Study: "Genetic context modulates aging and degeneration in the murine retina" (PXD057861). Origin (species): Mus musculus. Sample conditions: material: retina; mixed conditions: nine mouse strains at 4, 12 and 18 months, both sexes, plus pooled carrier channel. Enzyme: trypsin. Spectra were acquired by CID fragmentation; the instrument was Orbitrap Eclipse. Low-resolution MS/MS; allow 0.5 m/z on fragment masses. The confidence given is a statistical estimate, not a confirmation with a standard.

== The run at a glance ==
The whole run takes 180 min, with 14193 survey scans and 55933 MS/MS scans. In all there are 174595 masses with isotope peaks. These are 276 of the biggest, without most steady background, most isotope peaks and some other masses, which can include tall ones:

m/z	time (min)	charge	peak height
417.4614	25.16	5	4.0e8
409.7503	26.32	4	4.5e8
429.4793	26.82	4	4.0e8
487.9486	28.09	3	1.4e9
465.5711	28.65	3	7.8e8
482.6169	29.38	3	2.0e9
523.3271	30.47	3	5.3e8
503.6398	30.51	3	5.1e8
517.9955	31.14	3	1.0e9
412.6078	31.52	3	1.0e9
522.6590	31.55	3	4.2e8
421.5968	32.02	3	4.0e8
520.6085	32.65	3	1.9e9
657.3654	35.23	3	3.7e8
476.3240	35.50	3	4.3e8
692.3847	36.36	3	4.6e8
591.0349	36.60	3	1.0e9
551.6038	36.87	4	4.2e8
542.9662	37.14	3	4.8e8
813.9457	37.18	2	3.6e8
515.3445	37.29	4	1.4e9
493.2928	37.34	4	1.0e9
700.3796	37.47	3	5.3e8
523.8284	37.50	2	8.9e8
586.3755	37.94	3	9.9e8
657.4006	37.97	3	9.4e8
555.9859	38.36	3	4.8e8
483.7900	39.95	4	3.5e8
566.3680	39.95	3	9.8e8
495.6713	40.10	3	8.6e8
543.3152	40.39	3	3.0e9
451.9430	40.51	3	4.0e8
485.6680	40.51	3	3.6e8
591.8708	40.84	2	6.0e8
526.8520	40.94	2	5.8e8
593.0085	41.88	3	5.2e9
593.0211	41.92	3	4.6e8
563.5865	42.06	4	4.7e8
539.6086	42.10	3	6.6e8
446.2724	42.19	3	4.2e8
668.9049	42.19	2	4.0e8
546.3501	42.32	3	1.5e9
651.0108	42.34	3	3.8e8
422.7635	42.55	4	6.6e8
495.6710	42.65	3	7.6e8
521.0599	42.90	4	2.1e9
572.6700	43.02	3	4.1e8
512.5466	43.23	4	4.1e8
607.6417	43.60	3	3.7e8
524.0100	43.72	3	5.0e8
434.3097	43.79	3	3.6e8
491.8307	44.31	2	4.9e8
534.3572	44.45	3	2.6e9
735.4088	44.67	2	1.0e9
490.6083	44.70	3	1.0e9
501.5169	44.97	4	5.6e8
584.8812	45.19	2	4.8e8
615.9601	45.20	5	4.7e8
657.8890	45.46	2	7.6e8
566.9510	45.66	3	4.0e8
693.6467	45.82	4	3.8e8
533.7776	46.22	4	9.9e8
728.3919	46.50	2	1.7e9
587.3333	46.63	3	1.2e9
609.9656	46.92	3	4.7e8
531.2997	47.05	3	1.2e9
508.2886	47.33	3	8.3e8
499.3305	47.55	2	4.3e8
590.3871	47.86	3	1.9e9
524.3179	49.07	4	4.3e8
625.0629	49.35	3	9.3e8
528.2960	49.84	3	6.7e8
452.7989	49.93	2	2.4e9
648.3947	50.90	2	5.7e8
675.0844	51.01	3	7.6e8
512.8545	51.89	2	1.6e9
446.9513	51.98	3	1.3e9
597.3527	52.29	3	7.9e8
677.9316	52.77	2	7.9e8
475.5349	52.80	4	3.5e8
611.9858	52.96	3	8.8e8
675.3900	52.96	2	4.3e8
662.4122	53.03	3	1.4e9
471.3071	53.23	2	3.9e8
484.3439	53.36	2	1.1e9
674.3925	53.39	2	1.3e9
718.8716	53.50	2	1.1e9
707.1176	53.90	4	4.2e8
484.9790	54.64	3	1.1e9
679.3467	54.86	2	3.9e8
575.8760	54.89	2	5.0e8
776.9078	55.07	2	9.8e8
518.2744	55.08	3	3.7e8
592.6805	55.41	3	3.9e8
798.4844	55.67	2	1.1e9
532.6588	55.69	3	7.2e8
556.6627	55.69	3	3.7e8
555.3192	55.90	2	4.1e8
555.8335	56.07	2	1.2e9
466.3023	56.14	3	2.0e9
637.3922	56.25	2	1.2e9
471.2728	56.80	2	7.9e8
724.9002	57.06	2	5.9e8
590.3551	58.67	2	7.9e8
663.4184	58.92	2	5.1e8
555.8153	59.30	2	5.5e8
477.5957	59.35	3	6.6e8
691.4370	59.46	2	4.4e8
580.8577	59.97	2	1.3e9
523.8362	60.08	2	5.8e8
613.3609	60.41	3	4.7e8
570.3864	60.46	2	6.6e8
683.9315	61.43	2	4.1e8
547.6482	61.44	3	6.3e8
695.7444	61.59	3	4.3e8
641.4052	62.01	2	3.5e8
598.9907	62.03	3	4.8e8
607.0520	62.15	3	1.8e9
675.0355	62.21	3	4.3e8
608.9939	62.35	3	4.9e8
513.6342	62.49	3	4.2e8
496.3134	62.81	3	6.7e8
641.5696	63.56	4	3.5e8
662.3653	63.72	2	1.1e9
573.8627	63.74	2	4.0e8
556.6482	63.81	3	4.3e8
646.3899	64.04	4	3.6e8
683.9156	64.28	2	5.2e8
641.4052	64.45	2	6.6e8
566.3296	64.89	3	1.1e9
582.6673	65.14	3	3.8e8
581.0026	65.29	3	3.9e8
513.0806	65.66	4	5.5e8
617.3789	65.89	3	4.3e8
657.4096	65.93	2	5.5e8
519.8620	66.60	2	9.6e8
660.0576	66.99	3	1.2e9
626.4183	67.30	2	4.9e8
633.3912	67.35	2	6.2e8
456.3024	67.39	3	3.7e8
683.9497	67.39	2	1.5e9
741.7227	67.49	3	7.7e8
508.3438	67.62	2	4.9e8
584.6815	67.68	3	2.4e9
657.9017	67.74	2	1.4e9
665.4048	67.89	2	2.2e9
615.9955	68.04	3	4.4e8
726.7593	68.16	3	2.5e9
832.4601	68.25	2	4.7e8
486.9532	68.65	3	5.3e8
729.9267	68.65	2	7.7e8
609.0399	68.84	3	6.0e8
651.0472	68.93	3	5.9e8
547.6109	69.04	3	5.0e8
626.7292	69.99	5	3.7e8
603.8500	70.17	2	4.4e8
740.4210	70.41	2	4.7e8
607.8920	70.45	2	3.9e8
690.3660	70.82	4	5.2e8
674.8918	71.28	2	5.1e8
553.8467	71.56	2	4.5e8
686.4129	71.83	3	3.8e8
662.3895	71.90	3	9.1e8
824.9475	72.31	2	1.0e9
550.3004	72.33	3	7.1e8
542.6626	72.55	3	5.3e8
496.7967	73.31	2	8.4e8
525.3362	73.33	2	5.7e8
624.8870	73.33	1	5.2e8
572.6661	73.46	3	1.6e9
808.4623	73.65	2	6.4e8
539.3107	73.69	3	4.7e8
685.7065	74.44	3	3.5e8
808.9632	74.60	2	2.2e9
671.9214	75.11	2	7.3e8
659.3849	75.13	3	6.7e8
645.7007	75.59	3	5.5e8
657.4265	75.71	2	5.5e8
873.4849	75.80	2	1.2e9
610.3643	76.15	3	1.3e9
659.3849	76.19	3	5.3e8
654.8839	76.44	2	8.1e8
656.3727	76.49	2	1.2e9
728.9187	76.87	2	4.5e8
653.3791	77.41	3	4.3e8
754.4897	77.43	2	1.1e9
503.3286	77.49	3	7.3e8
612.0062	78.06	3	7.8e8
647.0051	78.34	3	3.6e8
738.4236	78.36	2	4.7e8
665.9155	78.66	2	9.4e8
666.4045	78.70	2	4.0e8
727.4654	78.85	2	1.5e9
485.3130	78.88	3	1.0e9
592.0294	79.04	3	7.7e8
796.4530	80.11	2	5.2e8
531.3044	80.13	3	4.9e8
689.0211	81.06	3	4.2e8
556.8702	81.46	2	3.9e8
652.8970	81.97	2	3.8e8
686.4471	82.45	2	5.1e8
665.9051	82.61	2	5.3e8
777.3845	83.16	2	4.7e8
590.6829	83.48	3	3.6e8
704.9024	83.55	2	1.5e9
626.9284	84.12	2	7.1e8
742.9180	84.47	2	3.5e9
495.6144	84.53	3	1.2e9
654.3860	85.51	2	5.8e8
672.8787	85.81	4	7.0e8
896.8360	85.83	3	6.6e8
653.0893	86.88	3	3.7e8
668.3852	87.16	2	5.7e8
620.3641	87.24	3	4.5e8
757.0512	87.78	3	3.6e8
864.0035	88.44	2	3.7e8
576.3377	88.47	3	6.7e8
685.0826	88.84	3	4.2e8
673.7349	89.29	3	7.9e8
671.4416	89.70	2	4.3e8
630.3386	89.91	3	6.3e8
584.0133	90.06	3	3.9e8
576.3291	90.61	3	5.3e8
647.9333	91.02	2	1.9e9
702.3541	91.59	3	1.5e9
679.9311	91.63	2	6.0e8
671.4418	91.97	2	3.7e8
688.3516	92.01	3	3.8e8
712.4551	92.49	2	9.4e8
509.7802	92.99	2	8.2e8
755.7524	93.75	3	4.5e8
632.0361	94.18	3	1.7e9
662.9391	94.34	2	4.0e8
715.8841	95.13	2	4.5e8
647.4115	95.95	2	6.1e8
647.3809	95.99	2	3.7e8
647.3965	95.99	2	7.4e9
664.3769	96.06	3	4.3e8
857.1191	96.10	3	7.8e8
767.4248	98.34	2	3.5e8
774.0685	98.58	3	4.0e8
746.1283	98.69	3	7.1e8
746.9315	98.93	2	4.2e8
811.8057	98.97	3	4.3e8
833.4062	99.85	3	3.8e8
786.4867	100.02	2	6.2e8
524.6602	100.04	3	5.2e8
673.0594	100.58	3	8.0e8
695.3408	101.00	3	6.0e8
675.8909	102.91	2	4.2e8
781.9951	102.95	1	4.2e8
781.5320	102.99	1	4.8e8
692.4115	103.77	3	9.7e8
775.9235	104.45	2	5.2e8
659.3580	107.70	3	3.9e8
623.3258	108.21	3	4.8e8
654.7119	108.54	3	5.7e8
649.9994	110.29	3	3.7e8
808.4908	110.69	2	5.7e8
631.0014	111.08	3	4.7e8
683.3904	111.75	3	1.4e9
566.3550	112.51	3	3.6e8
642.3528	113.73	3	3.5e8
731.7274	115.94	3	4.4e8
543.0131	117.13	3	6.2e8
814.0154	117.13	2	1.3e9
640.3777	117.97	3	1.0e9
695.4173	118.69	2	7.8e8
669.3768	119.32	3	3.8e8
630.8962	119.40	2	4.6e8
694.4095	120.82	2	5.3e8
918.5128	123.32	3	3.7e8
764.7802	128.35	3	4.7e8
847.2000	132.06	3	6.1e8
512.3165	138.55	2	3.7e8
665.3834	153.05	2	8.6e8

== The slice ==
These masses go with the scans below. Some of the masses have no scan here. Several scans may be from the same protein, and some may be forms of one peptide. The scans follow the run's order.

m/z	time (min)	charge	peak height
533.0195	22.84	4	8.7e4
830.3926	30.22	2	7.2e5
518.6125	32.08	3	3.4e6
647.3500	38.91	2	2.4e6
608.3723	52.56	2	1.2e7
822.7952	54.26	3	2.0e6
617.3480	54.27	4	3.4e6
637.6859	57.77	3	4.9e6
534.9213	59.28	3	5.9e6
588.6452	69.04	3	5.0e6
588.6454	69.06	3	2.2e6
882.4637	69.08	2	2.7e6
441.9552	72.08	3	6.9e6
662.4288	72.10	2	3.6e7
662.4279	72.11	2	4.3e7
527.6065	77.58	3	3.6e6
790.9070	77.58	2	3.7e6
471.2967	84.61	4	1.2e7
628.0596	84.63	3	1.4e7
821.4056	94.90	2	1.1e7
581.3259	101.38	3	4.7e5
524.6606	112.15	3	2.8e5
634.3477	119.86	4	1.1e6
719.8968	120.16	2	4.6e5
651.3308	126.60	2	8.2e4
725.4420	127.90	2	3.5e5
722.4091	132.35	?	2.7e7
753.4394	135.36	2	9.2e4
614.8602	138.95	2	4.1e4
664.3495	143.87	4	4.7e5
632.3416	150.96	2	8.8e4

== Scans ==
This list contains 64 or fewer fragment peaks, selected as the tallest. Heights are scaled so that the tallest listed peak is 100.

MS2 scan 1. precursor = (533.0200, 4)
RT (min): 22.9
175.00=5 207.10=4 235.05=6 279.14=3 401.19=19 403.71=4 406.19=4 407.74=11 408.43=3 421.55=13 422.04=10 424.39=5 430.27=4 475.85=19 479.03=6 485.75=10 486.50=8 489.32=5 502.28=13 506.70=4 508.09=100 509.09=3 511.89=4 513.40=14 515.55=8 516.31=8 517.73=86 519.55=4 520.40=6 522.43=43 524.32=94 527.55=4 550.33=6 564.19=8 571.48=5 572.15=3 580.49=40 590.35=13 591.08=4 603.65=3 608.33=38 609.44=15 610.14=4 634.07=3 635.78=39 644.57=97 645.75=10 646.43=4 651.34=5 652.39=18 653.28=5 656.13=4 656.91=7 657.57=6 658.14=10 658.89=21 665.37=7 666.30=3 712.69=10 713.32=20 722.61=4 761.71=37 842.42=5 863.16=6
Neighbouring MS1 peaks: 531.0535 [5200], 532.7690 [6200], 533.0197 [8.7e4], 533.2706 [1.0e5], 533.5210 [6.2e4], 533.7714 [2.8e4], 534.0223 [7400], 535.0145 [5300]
Rank 1: [+304.2071]-TTTPHQETENERPER (firm)
Labelled peaks:
175.00: y1
401.19: y3
406.19: b1
422.04: b5^2
475.85: y11^3
485.75: b6^2
489.32: b2-H2O
508.09: y12^3
550.33: b7^2
580.49: y9^2 or a3
590.35: b3-H2O
608.33: b3
609.44: b3+i
644.57: y10^2
652.39: b14^3
665.37: b9^2
712.69: y11^2
761.71: y12^2
842.42: b5

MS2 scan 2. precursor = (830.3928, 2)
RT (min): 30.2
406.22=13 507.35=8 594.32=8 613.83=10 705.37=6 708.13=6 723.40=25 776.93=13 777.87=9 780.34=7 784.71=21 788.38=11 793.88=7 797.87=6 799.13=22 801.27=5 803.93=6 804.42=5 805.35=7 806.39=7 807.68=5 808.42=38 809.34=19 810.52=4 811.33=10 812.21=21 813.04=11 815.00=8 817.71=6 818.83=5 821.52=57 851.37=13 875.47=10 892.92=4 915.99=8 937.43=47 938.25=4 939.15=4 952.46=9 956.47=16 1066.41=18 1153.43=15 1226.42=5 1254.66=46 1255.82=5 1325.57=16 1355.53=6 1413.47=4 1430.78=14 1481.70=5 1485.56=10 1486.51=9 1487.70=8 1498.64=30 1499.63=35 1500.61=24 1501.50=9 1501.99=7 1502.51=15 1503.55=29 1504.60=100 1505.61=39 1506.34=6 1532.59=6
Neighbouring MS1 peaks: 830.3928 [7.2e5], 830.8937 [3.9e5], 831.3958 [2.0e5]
Rank 1: [+304.2071]-TTSEGATNC[+57.0215]VC[+57.0215]R (firm)
Labelled peaks:
406.22: b1
507.35: b2
594.32: b3 or y4
705.37: b4-H2O
708.13: y5
723.40: b4
780.34: b5
809.34: y6
810.52: y6+i
821.52: p-H2O^2
851.37: b6
937.43: y8
938.25: y8+i
952.46: b7
1066.41: y9
1153.43: y10
1226.42: b9
1254.66: y11
1255.82: y11+i
1325.57: b10
1485.56: b11
1486.51: b11+i

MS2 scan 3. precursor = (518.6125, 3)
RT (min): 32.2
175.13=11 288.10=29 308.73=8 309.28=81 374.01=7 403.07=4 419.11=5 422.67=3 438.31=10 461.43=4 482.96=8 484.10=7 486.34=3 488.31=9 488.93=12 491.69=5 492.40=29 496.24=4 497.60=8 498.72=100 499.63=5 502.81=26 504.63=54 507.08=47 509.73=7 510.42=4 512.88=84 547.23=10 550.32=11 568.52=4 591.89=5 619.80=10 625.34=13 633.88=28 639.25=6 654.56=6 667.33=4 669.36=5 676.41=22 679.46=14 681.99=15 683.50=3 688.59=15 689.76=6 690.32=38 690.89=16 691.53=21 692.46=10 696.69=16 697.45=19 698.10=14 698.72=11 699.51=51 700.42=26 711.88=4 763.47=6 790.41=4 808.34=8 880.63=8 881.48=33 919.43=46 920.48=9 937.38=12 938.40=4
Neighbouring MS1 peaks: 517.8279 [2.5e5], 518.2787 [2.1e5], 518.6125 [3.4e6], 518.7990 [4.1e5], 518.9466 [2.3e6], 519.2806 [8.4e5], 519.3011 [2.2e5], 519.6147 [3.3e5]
Rank 1: [+304.2071]-RREEEMMIR (firm)
Labelled peaks:
175.13: y1
288.10: y2
309.28: b2^2
419.11: y3
438.31: b4^2
461.43: b1
502.81: b5^2
512.88: p-H2O^3
547.23: y8^2
550.32: y4
568.52: b6^2
633.88: b7^2
679.46: y5
690.32: b8^2
808.34: y6
937.38: y7
938.40: y7+i

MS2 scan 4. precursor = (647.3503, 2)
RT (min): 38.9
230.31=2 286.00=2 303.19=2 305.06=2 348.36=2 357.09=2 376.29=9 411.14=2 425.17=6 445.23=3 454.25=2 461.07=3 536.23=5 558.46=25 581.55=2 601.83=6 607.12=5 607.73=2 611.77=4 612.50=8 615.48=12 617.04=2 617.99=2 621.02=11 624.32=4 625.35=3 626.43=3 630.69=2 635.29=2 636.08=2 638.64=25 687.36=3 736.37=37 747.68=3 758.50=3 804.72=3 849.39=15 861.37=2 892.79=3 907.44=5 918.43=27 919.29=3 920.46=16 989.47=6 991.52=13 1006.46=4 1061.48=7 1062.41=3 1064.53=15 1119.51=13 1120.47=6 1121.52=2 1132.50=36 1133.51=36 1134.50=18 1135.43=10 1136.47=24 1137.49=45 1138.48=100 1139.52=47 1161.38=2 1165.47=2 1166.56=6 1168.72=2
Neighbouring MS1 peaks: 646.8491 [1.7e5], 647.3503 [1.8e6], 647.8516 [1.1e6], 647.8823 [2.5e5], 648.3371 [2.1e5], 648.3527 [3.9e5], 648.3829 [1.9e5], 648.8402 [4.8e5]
Rank 1: [+304.2071]-AC[+57.0215]AEIAAQR (firm)
Labelled peaks:
303.19: y2
348.36: a1
357.09: y3-NH3
376.29: b1
445.23: y4
536.23: b2
558.46: y5
638.64: p-H2O^2
687.36: y6
736.37: b4
758.50: y7
849.39: b5
918.43: y8
919.29: y8+i
920.46: b6
991.52: b7
1119.51: b8
1120.47: b8+i

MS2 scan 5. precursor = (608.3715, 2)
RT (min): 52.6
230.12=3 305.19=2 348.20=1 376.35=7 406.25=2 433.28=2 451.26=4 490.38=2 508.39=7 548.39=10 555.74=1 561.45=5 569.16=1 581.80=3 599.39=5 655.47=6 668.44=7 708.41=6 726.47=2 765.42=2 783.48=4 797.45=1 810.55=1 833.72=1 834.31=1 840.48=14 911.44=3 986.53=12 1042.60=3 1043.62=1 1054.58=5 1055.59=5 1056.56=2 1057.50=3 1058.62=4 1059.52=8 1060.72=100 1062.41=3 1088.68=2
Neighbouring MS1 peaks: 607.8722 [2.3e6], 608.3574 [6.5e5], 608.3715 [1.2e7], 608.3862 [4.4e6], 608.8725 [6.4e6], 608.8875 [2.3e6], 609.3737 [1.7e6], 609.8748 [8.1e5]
Rank 1: [+304.2071]-GAGAFGK[+304.2071] (fair)
Labelled peaks:
451.26: y1
508.39: y2
561.45: b4
599.39: p-H2O^2
655.47: y3
708.41: b5
726.47: y4
765.42: b6
783.48: y5

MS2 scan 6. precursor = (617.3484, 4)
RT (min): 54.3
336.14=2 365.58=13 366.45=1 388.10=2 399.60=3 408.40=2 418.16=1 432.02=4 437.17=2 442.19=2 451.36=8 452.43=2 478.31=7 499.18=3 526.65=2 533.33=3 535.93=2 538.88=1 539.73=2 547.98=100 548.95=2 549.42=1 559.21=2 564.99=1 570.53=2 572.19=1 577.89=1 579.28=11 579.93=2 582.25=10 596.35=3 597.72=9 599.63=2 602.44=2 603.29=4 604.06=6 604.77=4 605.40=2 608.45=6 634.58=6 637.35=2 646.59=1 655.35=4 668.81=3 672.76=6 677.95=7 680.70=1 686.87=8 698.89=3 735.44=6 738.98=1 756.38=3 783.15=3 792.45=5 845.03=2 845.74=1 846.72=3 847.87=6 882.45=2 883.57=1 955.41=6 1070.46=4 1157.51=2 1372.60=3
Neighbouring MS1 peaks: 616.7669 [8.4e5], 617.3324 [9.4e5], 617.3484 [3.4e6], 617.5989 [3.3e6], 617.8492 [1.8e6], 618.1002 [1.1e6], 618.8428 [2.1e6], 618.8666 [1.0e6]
Rank 1: [+304.2071]-DITTGYDSSQPNK[+304.2071]K[+304.2071] (firm)
Labelled peaks:
451.36: y1
452.43: y1+i
533.33: b2
547.98: y4^2
579.28: b8^2
677.95: b10-H2O^2
686.87: b10^2
698.89: y7^2
756.38: y8^2
955.41: b6
1070.46: b7
1372.60: b10

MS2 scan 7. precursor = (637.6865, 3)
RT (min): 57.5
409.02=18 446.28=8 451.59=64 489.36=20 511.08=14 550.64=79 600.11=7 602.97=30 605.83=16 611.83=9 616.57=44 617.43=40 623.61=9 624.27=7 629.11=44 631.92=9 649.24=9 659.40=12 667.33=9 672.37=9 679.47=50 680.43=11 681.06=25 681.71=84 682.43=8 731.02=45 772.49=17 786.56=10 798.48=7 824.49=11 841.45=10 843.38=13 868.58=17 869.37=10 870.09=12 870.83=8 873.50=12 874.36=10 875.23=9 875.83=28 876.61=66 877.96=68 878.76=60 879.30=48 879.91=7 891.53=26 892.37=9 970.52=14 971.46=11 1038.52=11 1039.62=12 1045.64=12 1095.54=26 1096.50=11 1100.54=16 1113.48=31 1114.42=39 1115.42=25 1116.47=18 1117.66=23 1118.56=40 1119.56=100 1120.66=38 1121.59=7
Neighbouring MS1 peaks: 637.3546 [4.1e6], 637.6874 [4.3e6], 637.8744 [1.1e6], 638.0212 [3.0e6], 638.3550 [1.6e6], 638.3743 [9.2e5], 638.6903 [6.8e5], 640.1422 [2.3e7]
Rank 1: [+304.2071]-ALC[+57.0215]NQFGHEVK[+304.2071] (firm)
Labelled peaks:
409.02: y4^2
446.28: b5^2
489.36: b2
511.08: y6^2 or b6-H2O^2
672.37: b9-H2O^2
679.47: y3
680.43: y3+i
681.71: b9^2
731.02: b10^2
798.48: y4-H2O
873.50: y5 or b5-H2O
891.53: b5
892.37: b5+i
1038.52: b6
1095.54: b7
1096.50: b7+i

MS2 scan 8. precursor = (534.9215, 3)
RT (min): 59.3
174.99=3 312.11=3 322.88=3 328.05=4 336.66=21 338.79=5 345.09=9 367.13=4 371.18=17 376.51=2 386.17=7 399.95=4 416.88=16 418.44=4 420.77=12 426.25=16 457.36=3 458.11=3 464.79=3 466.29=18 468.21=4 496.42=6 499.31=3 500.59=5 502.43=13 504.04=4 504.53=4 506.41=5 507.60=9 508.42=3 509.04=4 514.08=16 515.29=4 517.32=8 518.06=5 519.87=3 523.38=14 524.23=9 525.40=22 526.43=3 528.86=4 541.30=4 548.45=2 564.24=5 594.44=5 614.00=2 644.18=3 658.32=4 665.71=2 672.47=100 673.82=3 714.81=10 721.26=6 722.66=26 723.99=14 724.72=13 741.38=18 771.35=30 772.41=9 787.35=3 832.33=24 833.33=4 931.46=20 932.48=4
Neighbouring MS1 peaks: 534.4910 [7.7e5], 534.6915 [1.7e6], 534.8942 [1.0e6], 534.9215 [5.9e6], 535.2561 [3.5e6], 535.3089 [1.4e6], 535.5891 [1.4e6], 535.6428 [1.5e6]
Rank 1: [+304.2071]-YGFC[+57.0215]VMDNHR (firm)
Labelled peaks:
312.11: y2
336.66: y5^2
416.88: b4^2
426.25: y3
466.29: y7^2 or b5^2
468.21: b1
525.40: b2
526.43: b2+i
541.30: y4
672.47: b3 or y5
714.81: b9^2
771.35: y6
772.41: y6+i
832.33: b4
833.33: b4+i
931.46: y7 or b5

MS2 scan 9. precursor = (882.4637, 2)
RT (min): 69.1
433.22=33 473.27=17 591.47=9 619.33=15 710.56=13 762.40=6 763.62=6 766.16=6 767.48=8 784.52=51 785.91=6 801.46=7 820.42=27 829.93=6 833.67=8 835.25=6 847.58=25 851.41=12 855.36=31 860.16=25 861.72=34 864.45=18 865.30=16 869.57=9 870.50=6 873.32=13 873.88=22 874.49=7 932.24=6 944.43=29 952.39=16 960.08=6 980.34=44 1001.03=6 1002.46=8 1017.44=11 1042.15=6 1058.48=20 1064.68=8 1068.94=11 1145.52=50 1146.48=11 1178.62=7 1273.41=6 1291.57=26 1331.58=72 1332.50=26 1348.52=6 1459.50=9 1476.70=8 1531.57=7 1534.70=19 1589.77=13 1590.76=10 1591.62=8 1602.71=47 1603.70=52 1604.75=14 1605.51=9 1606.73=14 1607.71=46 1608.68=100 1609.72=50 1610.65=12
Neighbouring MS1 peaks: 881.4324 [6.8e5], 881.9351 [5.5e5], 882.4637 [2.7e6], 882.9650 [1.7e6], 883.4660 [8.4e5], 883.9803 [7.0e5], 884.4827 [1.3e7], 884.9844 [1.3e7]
Rank 1: [+304.2071]-QWSNC[+57.0215]PTIGQIR (firm)
Labelled peaks:
433.22: b1
473.27: y4
619.33: b2
767.48: y7-NH3
784.52: y7
820.42: b4
873.32: p-H2O^2
944.43: y8
952.39: a5
980.34: b5
1058.48: y9
1145.52: y10
1146.48: y10+i
1178.62: b7
1291.57: b8
1331.58: y11
1332.50: y11+i
1348.52: b9
1476.70: b10
1589.77: b11
1590.76: b11+i

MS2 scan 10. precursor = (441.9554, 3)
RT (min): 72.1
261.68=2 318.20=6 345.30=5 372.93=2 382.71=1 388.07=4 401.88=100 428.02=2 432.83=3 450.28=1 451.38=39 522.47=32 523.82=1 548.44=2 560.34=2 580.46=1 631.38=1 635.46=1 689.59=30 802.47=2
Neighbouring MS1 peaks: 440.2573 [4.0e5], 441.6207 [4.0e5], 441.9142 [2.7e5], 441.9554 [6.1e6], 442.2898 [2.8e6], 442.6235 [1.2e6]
Rank 1: [+304.2071]-ALAEIAK[+304.2071] (good)
Labelled peaks:
261.68: y2^2
318.20: y3^2
345.30: b4^2
401.88: b5^2
451.38: y1
522.47: y2
560.34: b3
689.59: b4
802.47: b5

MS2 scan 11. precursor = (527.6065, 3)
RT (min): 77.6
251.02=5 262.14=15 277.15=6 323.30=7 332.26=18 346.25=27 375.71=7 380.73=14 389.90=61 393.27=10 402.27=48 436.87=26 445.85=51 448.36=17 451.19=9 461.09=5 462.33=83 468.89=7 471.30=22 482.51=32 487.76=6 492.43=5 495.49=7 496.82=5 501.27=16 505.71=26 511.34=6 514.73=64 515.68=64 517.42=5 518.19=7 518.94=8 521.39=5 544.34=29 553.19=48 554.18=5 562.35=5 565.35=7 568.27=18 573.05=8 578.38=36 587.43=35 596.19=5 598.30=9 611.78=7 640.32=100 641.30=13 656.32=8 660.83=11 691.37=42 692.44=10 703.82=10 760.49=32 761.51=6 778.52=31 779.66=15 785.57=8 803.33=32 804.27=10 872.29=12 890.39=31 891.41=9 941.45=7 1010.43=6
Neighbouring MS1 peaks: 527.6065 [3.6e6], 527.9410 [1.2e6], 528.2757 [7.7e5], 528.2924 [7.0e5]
Rank 1: [+304.2071]-SWLSYSYQSR (firm)
Labelled peaks:
262.14: y2
277.15: y4^2
346.25: b3^2
389.90: y3 or b4^2
393.27: y6-H2O^2
402.27: y6^2
436.87: y7-H2O^2
445.85: y7^2
462.33: b5-H2O^2
471.30: b5^2
505.71: b6-H2O^2
514.73: b6^2
553.19: y4
554.18: y4+i
578.38: b2
587.43: b7-H2O^2
596.19: b7^2
640.32: y5
641.30: y5+i
660.83: b8^2
691.37: b3
692.44: b3+i
703.82: b9^2
760.49: b4-H2O
761.51: b4-H2O+i
778.52: b4
779.66: b4+i
803.33: y6
804.27: y6+i
890.39: y7
891.41: y7+i
941.45: b5
1010.43: b6-H2O

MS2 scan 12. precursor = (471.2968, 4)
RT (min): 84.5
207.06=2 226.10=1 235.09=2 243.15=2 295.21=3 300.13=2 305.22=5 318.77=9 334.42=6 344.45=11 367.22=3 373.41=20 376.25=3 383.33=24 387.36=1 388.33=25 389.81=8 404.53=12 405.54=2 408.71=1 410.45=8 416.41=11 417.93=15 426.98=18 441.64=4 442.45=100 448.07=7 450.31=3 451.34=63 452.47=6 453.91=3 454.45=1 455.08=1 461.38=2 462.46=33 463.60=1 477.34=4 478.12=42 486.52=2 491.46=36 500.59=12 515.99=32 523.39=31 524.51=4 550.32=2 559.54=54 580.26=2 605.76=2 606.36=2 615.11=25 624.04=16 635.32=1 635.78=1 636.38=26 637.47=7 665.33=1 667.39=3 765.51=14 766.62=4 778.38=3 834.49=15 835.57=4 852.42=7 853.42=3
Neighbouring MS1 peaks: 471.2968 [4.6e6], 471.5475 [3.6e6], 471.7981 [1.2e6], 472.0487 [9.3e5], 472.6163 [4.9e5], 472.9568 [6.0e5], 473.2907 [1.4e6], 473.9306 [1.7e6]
Rank 1: [+304.2071]-AFLESFK[+304.2071]K[+304.2071] (firm)
Labelled peaks:
318.77: b3^2
373.41: y4^3
376.25: b1
383.33: b4^2
416.41: y5^3
417.93: b5-H2O^2
426.98: b5^2
442.45: y2^2
451.34: y1
452.47: y1+i
491.46: b6-H2O^2
500.59: b6^2
515.99: y3^2
523.39: b2
524.51: b2+i
559.54: y4^2
615.11: y5-H2O^2
624.04: y5^2
636.38: b3
637.47: b3+i
765.51: b4
766.62: b4+i
834.49: b5-H2O
835.57: b5-H2O+i
852.42: b5
853.42: b5+i

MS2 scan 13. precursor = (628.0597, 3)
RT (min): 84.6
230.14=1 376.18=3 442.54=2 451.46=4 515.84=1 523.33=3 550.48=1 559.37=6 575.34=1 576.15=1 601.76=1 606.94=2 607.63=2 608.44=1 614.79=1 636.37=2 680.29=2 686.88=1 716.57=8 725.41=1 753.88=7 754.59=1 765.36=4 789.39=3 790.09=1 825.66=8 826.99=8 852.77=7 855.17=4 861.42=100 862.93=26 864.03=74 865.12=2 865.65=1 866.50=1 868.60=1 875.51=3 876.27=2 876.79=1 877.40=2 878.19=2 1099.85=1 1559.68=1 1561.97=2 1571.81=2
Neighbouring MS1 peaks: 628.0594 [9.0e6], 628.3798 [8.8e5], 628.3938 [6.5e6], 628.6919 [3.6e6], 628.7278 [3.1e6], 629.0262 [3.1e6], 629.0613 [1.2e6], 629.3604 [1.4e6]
Same neutral mass as scan 12, in a different charge state and at about the same time. Recurring here: scan 12's b1, b2, b3, b4, y1 and y4^2.
Rank 1: [+304.2071]-AFLESFK[+304.2071]K[+304.2071] (good)
Labelled peaks:
376.18: b1
451.46: y1
523.33: b2
559.37: y4^2
636.37: b3
680.29: y6^2
716.57: b7^2
753.88: y7^2
765.36: b4

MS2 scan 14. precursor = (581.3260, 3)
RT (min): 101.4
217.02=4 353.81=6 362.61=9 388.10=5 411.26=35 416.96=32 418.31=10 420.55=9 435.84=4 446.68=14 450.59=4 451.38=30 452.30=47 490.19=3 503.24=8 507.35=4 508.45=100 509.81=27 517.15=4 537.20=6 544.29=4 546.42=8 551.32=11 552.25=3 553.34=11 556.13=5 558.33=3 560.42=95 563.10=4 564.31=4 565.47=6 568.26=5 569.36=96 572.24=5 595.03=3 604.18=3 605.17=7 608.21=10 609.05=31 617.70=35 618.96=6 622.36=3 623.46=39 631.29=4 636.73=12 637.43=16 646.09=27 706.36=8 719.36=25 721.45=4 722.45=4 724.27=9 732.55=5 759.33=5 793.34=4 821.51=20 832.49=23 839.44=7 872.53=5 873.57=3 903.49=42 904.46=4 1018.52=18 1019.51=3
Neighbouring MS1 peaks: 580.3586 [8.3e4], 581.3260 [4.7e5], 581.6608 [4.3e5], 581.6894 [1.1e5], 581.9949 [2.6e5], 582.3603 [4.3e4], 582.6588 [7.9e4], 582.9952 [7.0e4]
Rank 1: [+304.2071]-IWDLADTDGK[+304.2071] (firm)
Labelled peaks:
411.26: y5-H2O^2
416.96: b4^2
418.31: b1
420.55: y5^2
446.68: y6-H2O^2
451.38: y1
452.30: b5^2
508.45: y2
509.81: b6^2
551.32: b7-H2O^2
560.42: b7^2
609.05: b8-H2O^2
617.70: b8^2
623.46: y3
637.43: b9-H2O^2
706.36: y4-H2O
719.36: b3
724.27: y4
832.49: b4
839.44: y5
903.49: b5
904.46: b5+i
1018.52: b6
1019.51: b6+i

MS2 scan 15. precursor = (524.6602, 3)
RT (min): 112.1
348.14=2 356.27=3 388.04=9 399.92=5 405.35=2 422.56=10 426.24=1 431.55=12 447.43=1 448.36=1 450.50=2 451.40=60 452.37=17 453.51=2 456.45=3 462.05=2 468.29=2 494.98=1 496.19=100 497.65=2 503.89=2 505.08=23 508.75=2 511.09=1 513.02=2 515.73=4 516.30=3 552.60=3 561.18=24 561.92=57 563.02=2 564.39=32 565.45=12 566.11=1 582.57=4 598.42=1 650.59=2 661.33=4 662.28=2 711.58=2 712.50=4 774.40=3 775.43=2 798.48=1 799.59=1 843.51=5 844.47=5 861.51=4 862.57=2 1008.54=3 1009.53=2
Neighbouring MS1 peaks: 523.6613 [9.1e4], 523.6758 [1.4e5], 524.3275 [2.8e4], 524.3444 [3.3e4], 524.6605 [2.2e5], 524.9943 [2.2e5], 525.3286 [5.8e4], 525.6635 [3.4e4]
Rank 1: [+304.2071]-AEGVLSFLK[+304.2071] (firm)
Labelled peaks:
356.27: y3^2
388.04: b5^2
399.92: y4^2
431.55: b6^2
451.40: y1
452.37: y1+i
456.45: y5^2
496.19: b7-H2O^2 or b7-NH3^2
505.08: b7^2 or b2
561.18: b8^2
564.39: y2
565.45: y2+i
661.33: b4
662.28: b4+i
711.58: y3
774.40: b5
775.43: b5+i
798.48: y4
843.51: b6-H2O
861.51: b6
862.57: b6+i
1008.54: b7
1009.53: b7+i

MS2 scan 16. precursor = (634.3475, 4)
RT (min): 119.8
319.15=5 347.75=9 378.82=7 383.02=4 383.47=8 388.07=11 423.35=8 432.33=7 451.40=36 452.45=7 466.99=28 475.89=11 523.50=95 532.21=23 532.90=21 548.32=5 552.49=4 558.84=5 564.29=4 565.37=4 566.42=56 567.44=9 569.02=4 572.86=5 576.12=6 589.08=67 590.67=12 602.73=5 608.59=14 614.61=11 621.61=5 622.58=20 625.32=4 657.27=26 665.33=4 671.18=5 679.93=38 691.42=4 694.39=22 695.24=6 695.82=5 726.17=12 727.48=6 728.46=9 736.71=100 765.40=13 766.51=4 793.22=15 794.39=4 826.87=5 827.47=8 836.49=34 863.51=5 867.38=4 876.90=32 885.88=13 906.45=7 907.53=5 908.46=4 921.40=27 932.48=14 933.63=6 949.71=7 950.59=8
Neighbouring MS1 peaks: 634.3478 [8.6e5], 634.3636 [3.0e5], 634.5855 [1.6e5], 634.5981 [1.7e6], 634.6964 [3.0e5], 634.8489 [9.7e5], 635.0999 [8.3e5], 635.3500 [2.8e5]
Rank 1: [+304.2071]-WVTTASLLDYDTVAGADK[+304.2071] (firm)
Labelled peaks:
347.75: y4^2
451.40: y1
452.45: y1+i
566.42: y2
567.44: y2+i
589.08: b8^2
622.58: y9^2
679.93: y10^2
691.42: b3
694.39: y4
695.24: y4+i
736.71: y11^2
765.40: y5
766.51: y5+i
793.22: y12^2
885.88: b13^2
921.40: b14^2
932.48: b6-H2O
933.63: b6-H2O+i
949.71: b15^2
950.59: b6

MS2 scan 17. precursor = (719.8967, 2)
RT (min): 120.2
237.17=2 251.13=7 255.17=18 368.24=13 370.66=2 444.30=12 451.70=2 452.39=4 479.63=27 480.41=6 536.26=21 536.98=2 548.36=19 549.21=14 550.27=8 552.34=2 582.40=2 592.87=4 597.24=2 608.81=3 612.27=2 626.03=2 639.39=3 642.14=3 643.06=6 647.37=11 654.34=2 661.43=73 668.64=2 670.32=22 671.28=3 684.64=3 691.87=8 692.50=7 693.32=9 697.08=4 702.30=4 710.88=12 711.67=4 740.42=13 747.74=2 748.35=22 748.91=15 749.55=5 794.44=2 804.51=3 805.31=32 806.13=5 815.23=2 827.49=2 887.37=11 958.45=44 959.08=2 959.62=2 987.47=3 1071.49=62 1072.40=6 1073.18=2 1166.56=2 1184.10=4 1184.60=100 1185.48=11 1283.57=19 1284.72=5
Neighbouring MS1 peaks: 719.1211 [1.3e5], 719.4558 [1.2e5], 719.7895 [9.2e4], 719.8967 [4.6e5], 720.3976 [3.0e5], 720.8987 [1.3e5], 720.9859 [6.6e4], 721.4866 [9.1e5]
Rank 1: [+304.2071]-FC[+57.0215]GAFAILHV (firm)
Labelled peaks:
255.17: y2
368.24: y3
452.39: b1
612.27: b2
661.43: b9^2
710.88: p-H2O^2
740.42: b4
887.37: b5
958.45: b6
987.47: y9
1071.49: b7
1072.40: b7+i
1184.60: b8
1185.48: b8+i

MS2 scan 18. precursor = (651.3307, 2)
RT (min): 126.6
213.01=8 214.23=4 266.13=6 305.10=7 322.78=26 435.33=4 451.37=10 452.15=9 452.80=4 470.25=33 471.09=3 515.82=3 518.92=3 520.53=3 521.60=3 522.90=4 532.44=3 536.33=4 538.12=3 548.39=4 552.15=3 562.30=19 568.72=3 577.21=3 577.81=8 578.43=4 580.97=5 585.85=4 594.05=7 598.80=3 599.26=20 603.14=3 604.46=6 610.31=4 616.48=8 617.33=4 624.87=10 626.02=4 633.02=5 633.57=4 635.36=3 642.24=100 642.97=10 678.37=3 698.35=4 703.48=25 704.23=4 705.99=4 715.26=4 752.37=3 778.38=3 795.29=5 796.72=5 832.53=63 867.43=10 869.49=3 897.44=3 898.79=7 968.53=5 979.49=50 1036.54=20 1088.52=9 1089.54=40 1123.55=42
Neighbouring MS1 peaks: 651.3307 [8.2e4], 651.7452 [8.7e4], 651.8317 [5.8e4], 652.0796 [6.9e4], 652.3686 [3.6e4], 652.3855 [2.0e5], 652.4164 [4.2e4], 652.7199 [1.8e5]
Rank 1: [+304.2071]-WIVEFGSC[+57.0215] (firm)
Labelled peaks:
266.13: y2
305.10: y3-H2O
470.25: y4
471.09: y4+i
599.26: y5
604.46: b2
642.24: p-H2O^2
698.35: y6
703.48: b3
832.53: b4
979.49: b5
1036.54: b6
1123.55: b7

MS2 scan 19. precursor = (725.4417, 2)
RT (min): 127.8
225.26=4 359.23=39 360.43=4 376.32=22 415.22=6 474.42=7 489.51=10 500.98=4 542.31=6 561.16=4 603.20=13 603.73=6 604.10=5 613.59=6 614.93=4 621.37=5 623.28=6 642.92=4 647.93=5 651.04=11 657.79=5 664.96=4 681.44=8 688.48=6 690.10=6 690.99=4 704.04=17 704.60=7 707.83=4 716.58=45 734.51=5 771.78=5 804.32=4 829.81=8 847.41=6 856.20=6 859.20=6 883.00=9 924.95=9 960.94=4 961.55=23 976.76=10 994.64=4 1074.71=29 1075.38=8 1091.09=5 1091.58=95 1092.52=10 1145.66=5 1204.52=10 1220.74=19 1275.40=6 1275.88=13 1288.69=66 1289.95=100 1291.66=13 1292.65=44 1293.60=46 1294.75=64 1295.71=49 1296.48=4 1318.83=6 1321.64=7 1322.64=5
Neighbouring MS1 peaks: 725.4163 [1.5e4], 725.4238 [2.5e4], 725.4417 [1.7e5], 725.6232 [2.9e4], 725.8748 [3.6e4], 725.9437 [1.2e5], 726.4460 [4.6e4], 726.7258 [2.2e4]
Rank 1: [+304.2071]-AINLLFDIAR (firm)
Labelled peaks:
359.23: y3
360.43: y3+i
376.32: b1
474.42: y4
489.51: b2
603.20: b3 or y5-H2O
621.37: y5
688.48: a4
734.51: y6
829.81: b5
961.55: y8
976.76: b6
1074.71: y9
1091.58: b7
1092.52: b7+i
1204.52: b8
1275.88: b9

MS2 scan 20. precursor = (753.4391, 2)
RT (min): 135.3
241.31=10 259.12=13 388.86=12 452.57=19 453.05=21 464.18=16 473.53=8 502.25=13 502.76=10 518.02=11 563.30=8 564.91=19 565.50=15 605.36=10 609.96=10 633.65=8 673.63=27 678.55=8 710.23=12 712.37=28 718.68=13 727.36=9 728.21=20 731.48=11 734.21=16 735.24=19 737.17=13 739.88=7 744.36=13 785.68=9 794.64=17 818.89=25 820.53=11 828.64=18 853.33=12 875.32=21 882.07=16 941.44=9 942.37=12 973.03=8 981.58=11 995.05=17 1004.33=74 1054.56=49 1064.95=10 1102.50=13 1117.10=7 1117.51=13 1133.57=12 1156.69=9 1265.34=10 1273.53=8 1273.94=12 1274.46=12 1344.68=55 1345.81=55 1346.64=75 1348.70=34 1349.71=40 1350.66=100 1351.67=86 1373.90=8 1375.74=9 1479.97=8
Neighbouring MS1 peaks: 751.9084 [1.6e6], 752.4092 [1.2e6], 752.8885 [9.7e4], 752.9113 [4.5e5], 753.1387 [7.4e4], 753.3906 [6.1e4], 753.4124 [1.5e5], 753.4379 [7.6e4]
Rank 1: [+304.2071]-FIFYELLTR (firm)
Labelled peaks:
259.12: y2-NH3
502.25: y4
565.50: b2
712.37: b3
744.36: p-H2O^2
794.64: y6
875.32: b4
941.44: y7
1004.33: b5
1054.56: y8
1117.51: b6

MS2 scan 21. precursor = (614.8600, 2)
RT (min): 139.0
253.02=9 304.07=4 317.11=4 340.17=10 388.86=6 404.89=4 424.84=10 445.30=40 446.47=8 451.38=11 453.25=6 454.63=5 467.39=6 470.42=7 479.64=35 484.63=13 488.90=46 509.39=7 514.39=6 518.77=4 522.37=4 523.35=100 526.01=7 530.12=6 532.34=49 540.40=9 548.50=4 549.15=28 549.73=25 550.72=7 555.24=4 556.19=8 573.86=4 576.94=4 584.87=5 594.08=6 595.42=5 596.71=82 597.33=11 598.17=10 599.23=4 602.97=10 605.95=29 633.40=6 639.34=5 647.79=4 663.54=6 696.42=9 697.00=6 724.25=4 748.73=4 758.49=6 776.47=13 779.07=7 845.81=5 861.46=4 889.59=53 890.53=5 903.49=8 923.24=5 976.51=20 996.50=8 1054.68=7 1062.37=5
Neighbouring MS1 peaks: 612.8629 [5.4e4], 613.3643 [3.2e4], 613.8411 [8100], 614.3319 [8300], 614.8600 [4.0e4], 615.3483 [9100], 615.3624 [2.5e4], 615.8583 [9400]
Rank 1: [+304.2071]-SLTGLLSSF (good)
Labelled peaks:
253.02: y2
340.17: y3
453.25: y4
605.95: p-H2O^2
663.54: b4
724.25: y7
758.49: b5-H2O
776.47: b5
889.59: b6
890.53: b6+i
976.51: b7

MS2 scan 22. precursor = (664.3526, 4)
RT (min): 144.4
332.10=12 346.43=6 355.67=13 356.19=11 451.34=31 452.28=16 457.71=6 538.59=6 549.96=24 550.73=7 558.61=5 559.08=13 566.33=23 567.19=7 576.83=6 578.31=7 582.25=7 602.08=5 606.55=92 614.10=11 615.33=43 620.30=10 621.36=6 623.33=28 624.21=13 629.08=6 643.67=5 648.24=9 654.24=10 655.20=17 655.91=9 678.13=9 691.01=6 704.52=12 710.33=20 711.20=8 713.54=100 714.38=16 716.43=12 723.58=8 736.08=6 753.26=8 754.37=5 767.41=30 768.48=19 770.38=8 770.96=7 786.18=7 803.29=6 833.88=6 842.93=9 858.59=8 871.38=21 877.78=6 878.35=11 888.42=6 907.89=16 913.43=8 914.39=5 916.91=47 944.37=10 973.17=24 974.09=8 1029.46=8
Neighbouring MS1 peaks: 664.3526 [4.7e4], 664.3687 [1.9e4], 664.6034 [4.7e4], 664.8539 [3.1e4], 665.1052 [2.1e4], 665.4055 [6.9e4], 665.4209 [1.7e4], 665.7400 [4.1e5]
Rank 1: [+304.2071]-YDAIFDSLSPVDGFLSGDK[+304.2071] (firm)
Labelled peaks:
355.67: y4^2
451.34: y1
566.33: y2
567.19: y2+i
615.33: b8^2
623.33: y3
624.21: y3+i
654.24: b3
704.52: y11-H2O^2
710.33: y4
711.20: y4+i
713.54: y11^2
767.41: b4
768.48: b4+i
770.38: y12^2
833.88: b13-H2O^2
842.93: b13^2
916.91: b14^2
944.37: y15^2
973.17: b15^2
1029.46: b6

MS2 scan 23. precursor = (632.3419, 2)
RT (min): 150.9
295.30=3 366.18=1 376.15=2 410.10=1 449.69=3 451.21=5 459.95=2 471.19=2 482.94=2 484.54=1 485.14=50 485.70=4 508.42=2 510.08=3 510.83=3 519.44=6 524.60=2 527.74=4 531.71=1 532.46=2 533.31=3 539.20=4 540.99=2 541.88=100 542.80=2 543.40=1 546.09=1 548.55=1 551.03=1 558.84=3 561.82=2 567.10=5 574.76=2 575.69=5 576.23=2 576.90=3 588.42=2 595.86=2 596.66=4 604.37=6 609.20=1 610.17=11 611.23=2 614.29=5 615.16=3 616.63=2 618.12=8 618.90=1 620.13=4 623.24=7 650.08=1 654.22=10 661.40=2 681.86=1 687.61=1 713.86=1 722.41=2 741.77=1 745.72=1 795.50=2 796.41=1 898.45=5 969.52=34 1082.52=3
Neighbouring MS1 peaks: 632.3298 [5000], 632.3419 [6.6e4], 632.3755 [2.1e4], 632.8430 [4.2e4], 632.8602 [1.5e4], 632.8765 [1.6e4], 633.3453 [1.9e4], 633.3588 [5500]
Rank 1: [+304.2071]-YWPFALY (good)
Labelled peaks:
295.30: y2
610.17: y5
611.23: y5+i
654.22: b2
898.45: b4
969.52: b5
1082.52: b6

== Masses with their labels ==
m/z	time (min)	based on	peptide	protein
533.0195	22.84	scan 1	[+304.2071]-TTTPHQETENERPER	Mdn1
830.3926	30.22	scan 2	[+304.2071]-TTSEGATNC[+57.0215]VC[+57.0215]R	Ephb2
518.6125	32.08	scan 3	[+304.2071]-RREEEMMIR	Sfpq
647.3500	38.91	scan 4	[+304.2071]-AC[+57.0215]AEIAAQR	Ubr4
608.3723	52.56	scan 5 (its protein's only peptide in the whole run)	[+304.2071]-GAGAFGK[+304.2071] (uncertain)	Kit (or a close relative), if the peptide is right (rests on one peptide)
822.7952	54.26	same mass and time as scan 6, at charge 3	[+304.2071]-DITTGYDSSQPNK[+304.2071]K[+304.2071]	Pgm2l1
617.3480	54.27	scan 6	[+304.2071]-DITTGYDSSQPNK[+304.2071]K[+304.2071]	Pgm2l1
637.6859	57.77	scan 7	[+304.2071]-ALC[+57.0215]NQFGHEVK[+304.2071]	Xrn2
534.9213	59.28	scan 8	[+304.2071]-YGFC[+57.0215]VMDNHR	Top1
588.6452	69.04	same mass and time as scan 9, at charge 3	[+304.2071]-QWSNC[+57.0215]PTIGQIR	Ctsb
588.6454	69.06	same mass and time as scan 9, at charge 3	[+304.2071]-QWSNC[+57.0215]PTIGQIR	Ctsb
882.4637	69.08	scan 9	[+304.2071]-QWSNC[+57.0215]PTIGQIR	Ctsb
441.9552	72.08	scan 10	[+304.2071]-ALAEIAK[+304.2071]	Sfpq
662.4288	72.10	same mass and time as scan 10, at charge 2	[+304.2071]-ALAEIAK[+304.2071]	Sfpq
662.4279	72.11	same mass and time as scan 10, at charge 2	[+304.2071]-ALAEIAK[+304.2071]	Sfpq
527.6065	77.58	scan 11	[+304.2071]-SWLSYSYQSR	Sf3b3
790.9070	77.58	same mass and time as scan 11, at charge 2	[+304.2071]-SWLSYSYQSR	Sf3b3
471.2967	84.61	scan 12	[+304.2071]-AFLESFK[+304.2071]K[+304.2071]	Prph2
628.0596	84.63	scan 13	[+304.2071]-AFLESFK[+304.2071]K[+304.2071]	Prph2
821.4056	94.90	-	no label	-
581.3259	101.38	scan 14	[+304.2071]-IWDLADTDGK[+304.2071]	Eps15
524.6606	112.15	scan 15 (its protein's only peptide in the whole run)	[+304.2071]-AEGVLSFLK[+304.2071]	Erich1 (rests on one peptide)
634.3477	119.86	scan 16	[+304.2071]-WVTTASLLDYDTVAGADK[+304.2071]	Sf3b3
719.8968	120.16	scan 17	[+304.2071]-FC[+57.0215]GAFAILHV	Pgm2l1
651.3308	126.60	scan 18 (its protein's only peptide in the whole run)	[+304.2071]-WIVEFGSC[+57.0215]	Katna1 (rests on one peptide)
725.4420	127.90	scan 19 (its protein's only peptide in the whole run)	[+304.2071]-AINLLFDIAR	Zer1 (rests on one peptide)
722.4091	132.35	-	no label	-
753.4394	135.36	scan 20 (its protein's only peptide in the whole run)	[+304.2071]-FIFYELLTR	Pde1c (rests on one peptide)
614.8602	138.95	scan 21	[+304.2071]-SLTGLLSSF	Ubr4
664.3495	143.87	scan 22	[+304.2071]-YDAIFDSLSPVDGFLSGDK[+304.2071]	Eps15
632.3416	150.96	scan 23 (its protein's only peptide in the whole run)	[+304.2071]-YWPFALY	Krtap8-1 (or a close relative), a contaminant (rests on one peptide)

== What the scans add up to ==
- Scans 3 and 10: 2 peptides of Splicing factor, proline- and glutamine-rich (Sfpq, Q8VIJ6). These scans cover residues 335-341 and 565-573 of its 699 residues.
- Scans 4 and 21: 2 peptides of E3 ubiquitin-protein ligase UBR4 (Ubr4, A2AN08). These scans cover residues 3275-3283 and 4237-4245 of its 5180 residues.
- Scans 6 and 17: 2 peptides of Glucose 1,6-bisphosphate synthase (Pgm2l1, Q8CAA7). These scans cover residues 518-527 and 529-542 of its 621 residues.
- Scans 11 and 16: 2 peptides of Splicing factor 3B subunit 3 (Sf3b3, Q921M3). These scans cover residues 719-728 and 1032-1049 of its 1217 residues.
- Scans 14 and 22: 2 peptides of Epidermal growth factor receptor substrate 15 (Eps15, P42567). These scans cover residues 56-65 and 132-150 of its 897 residues.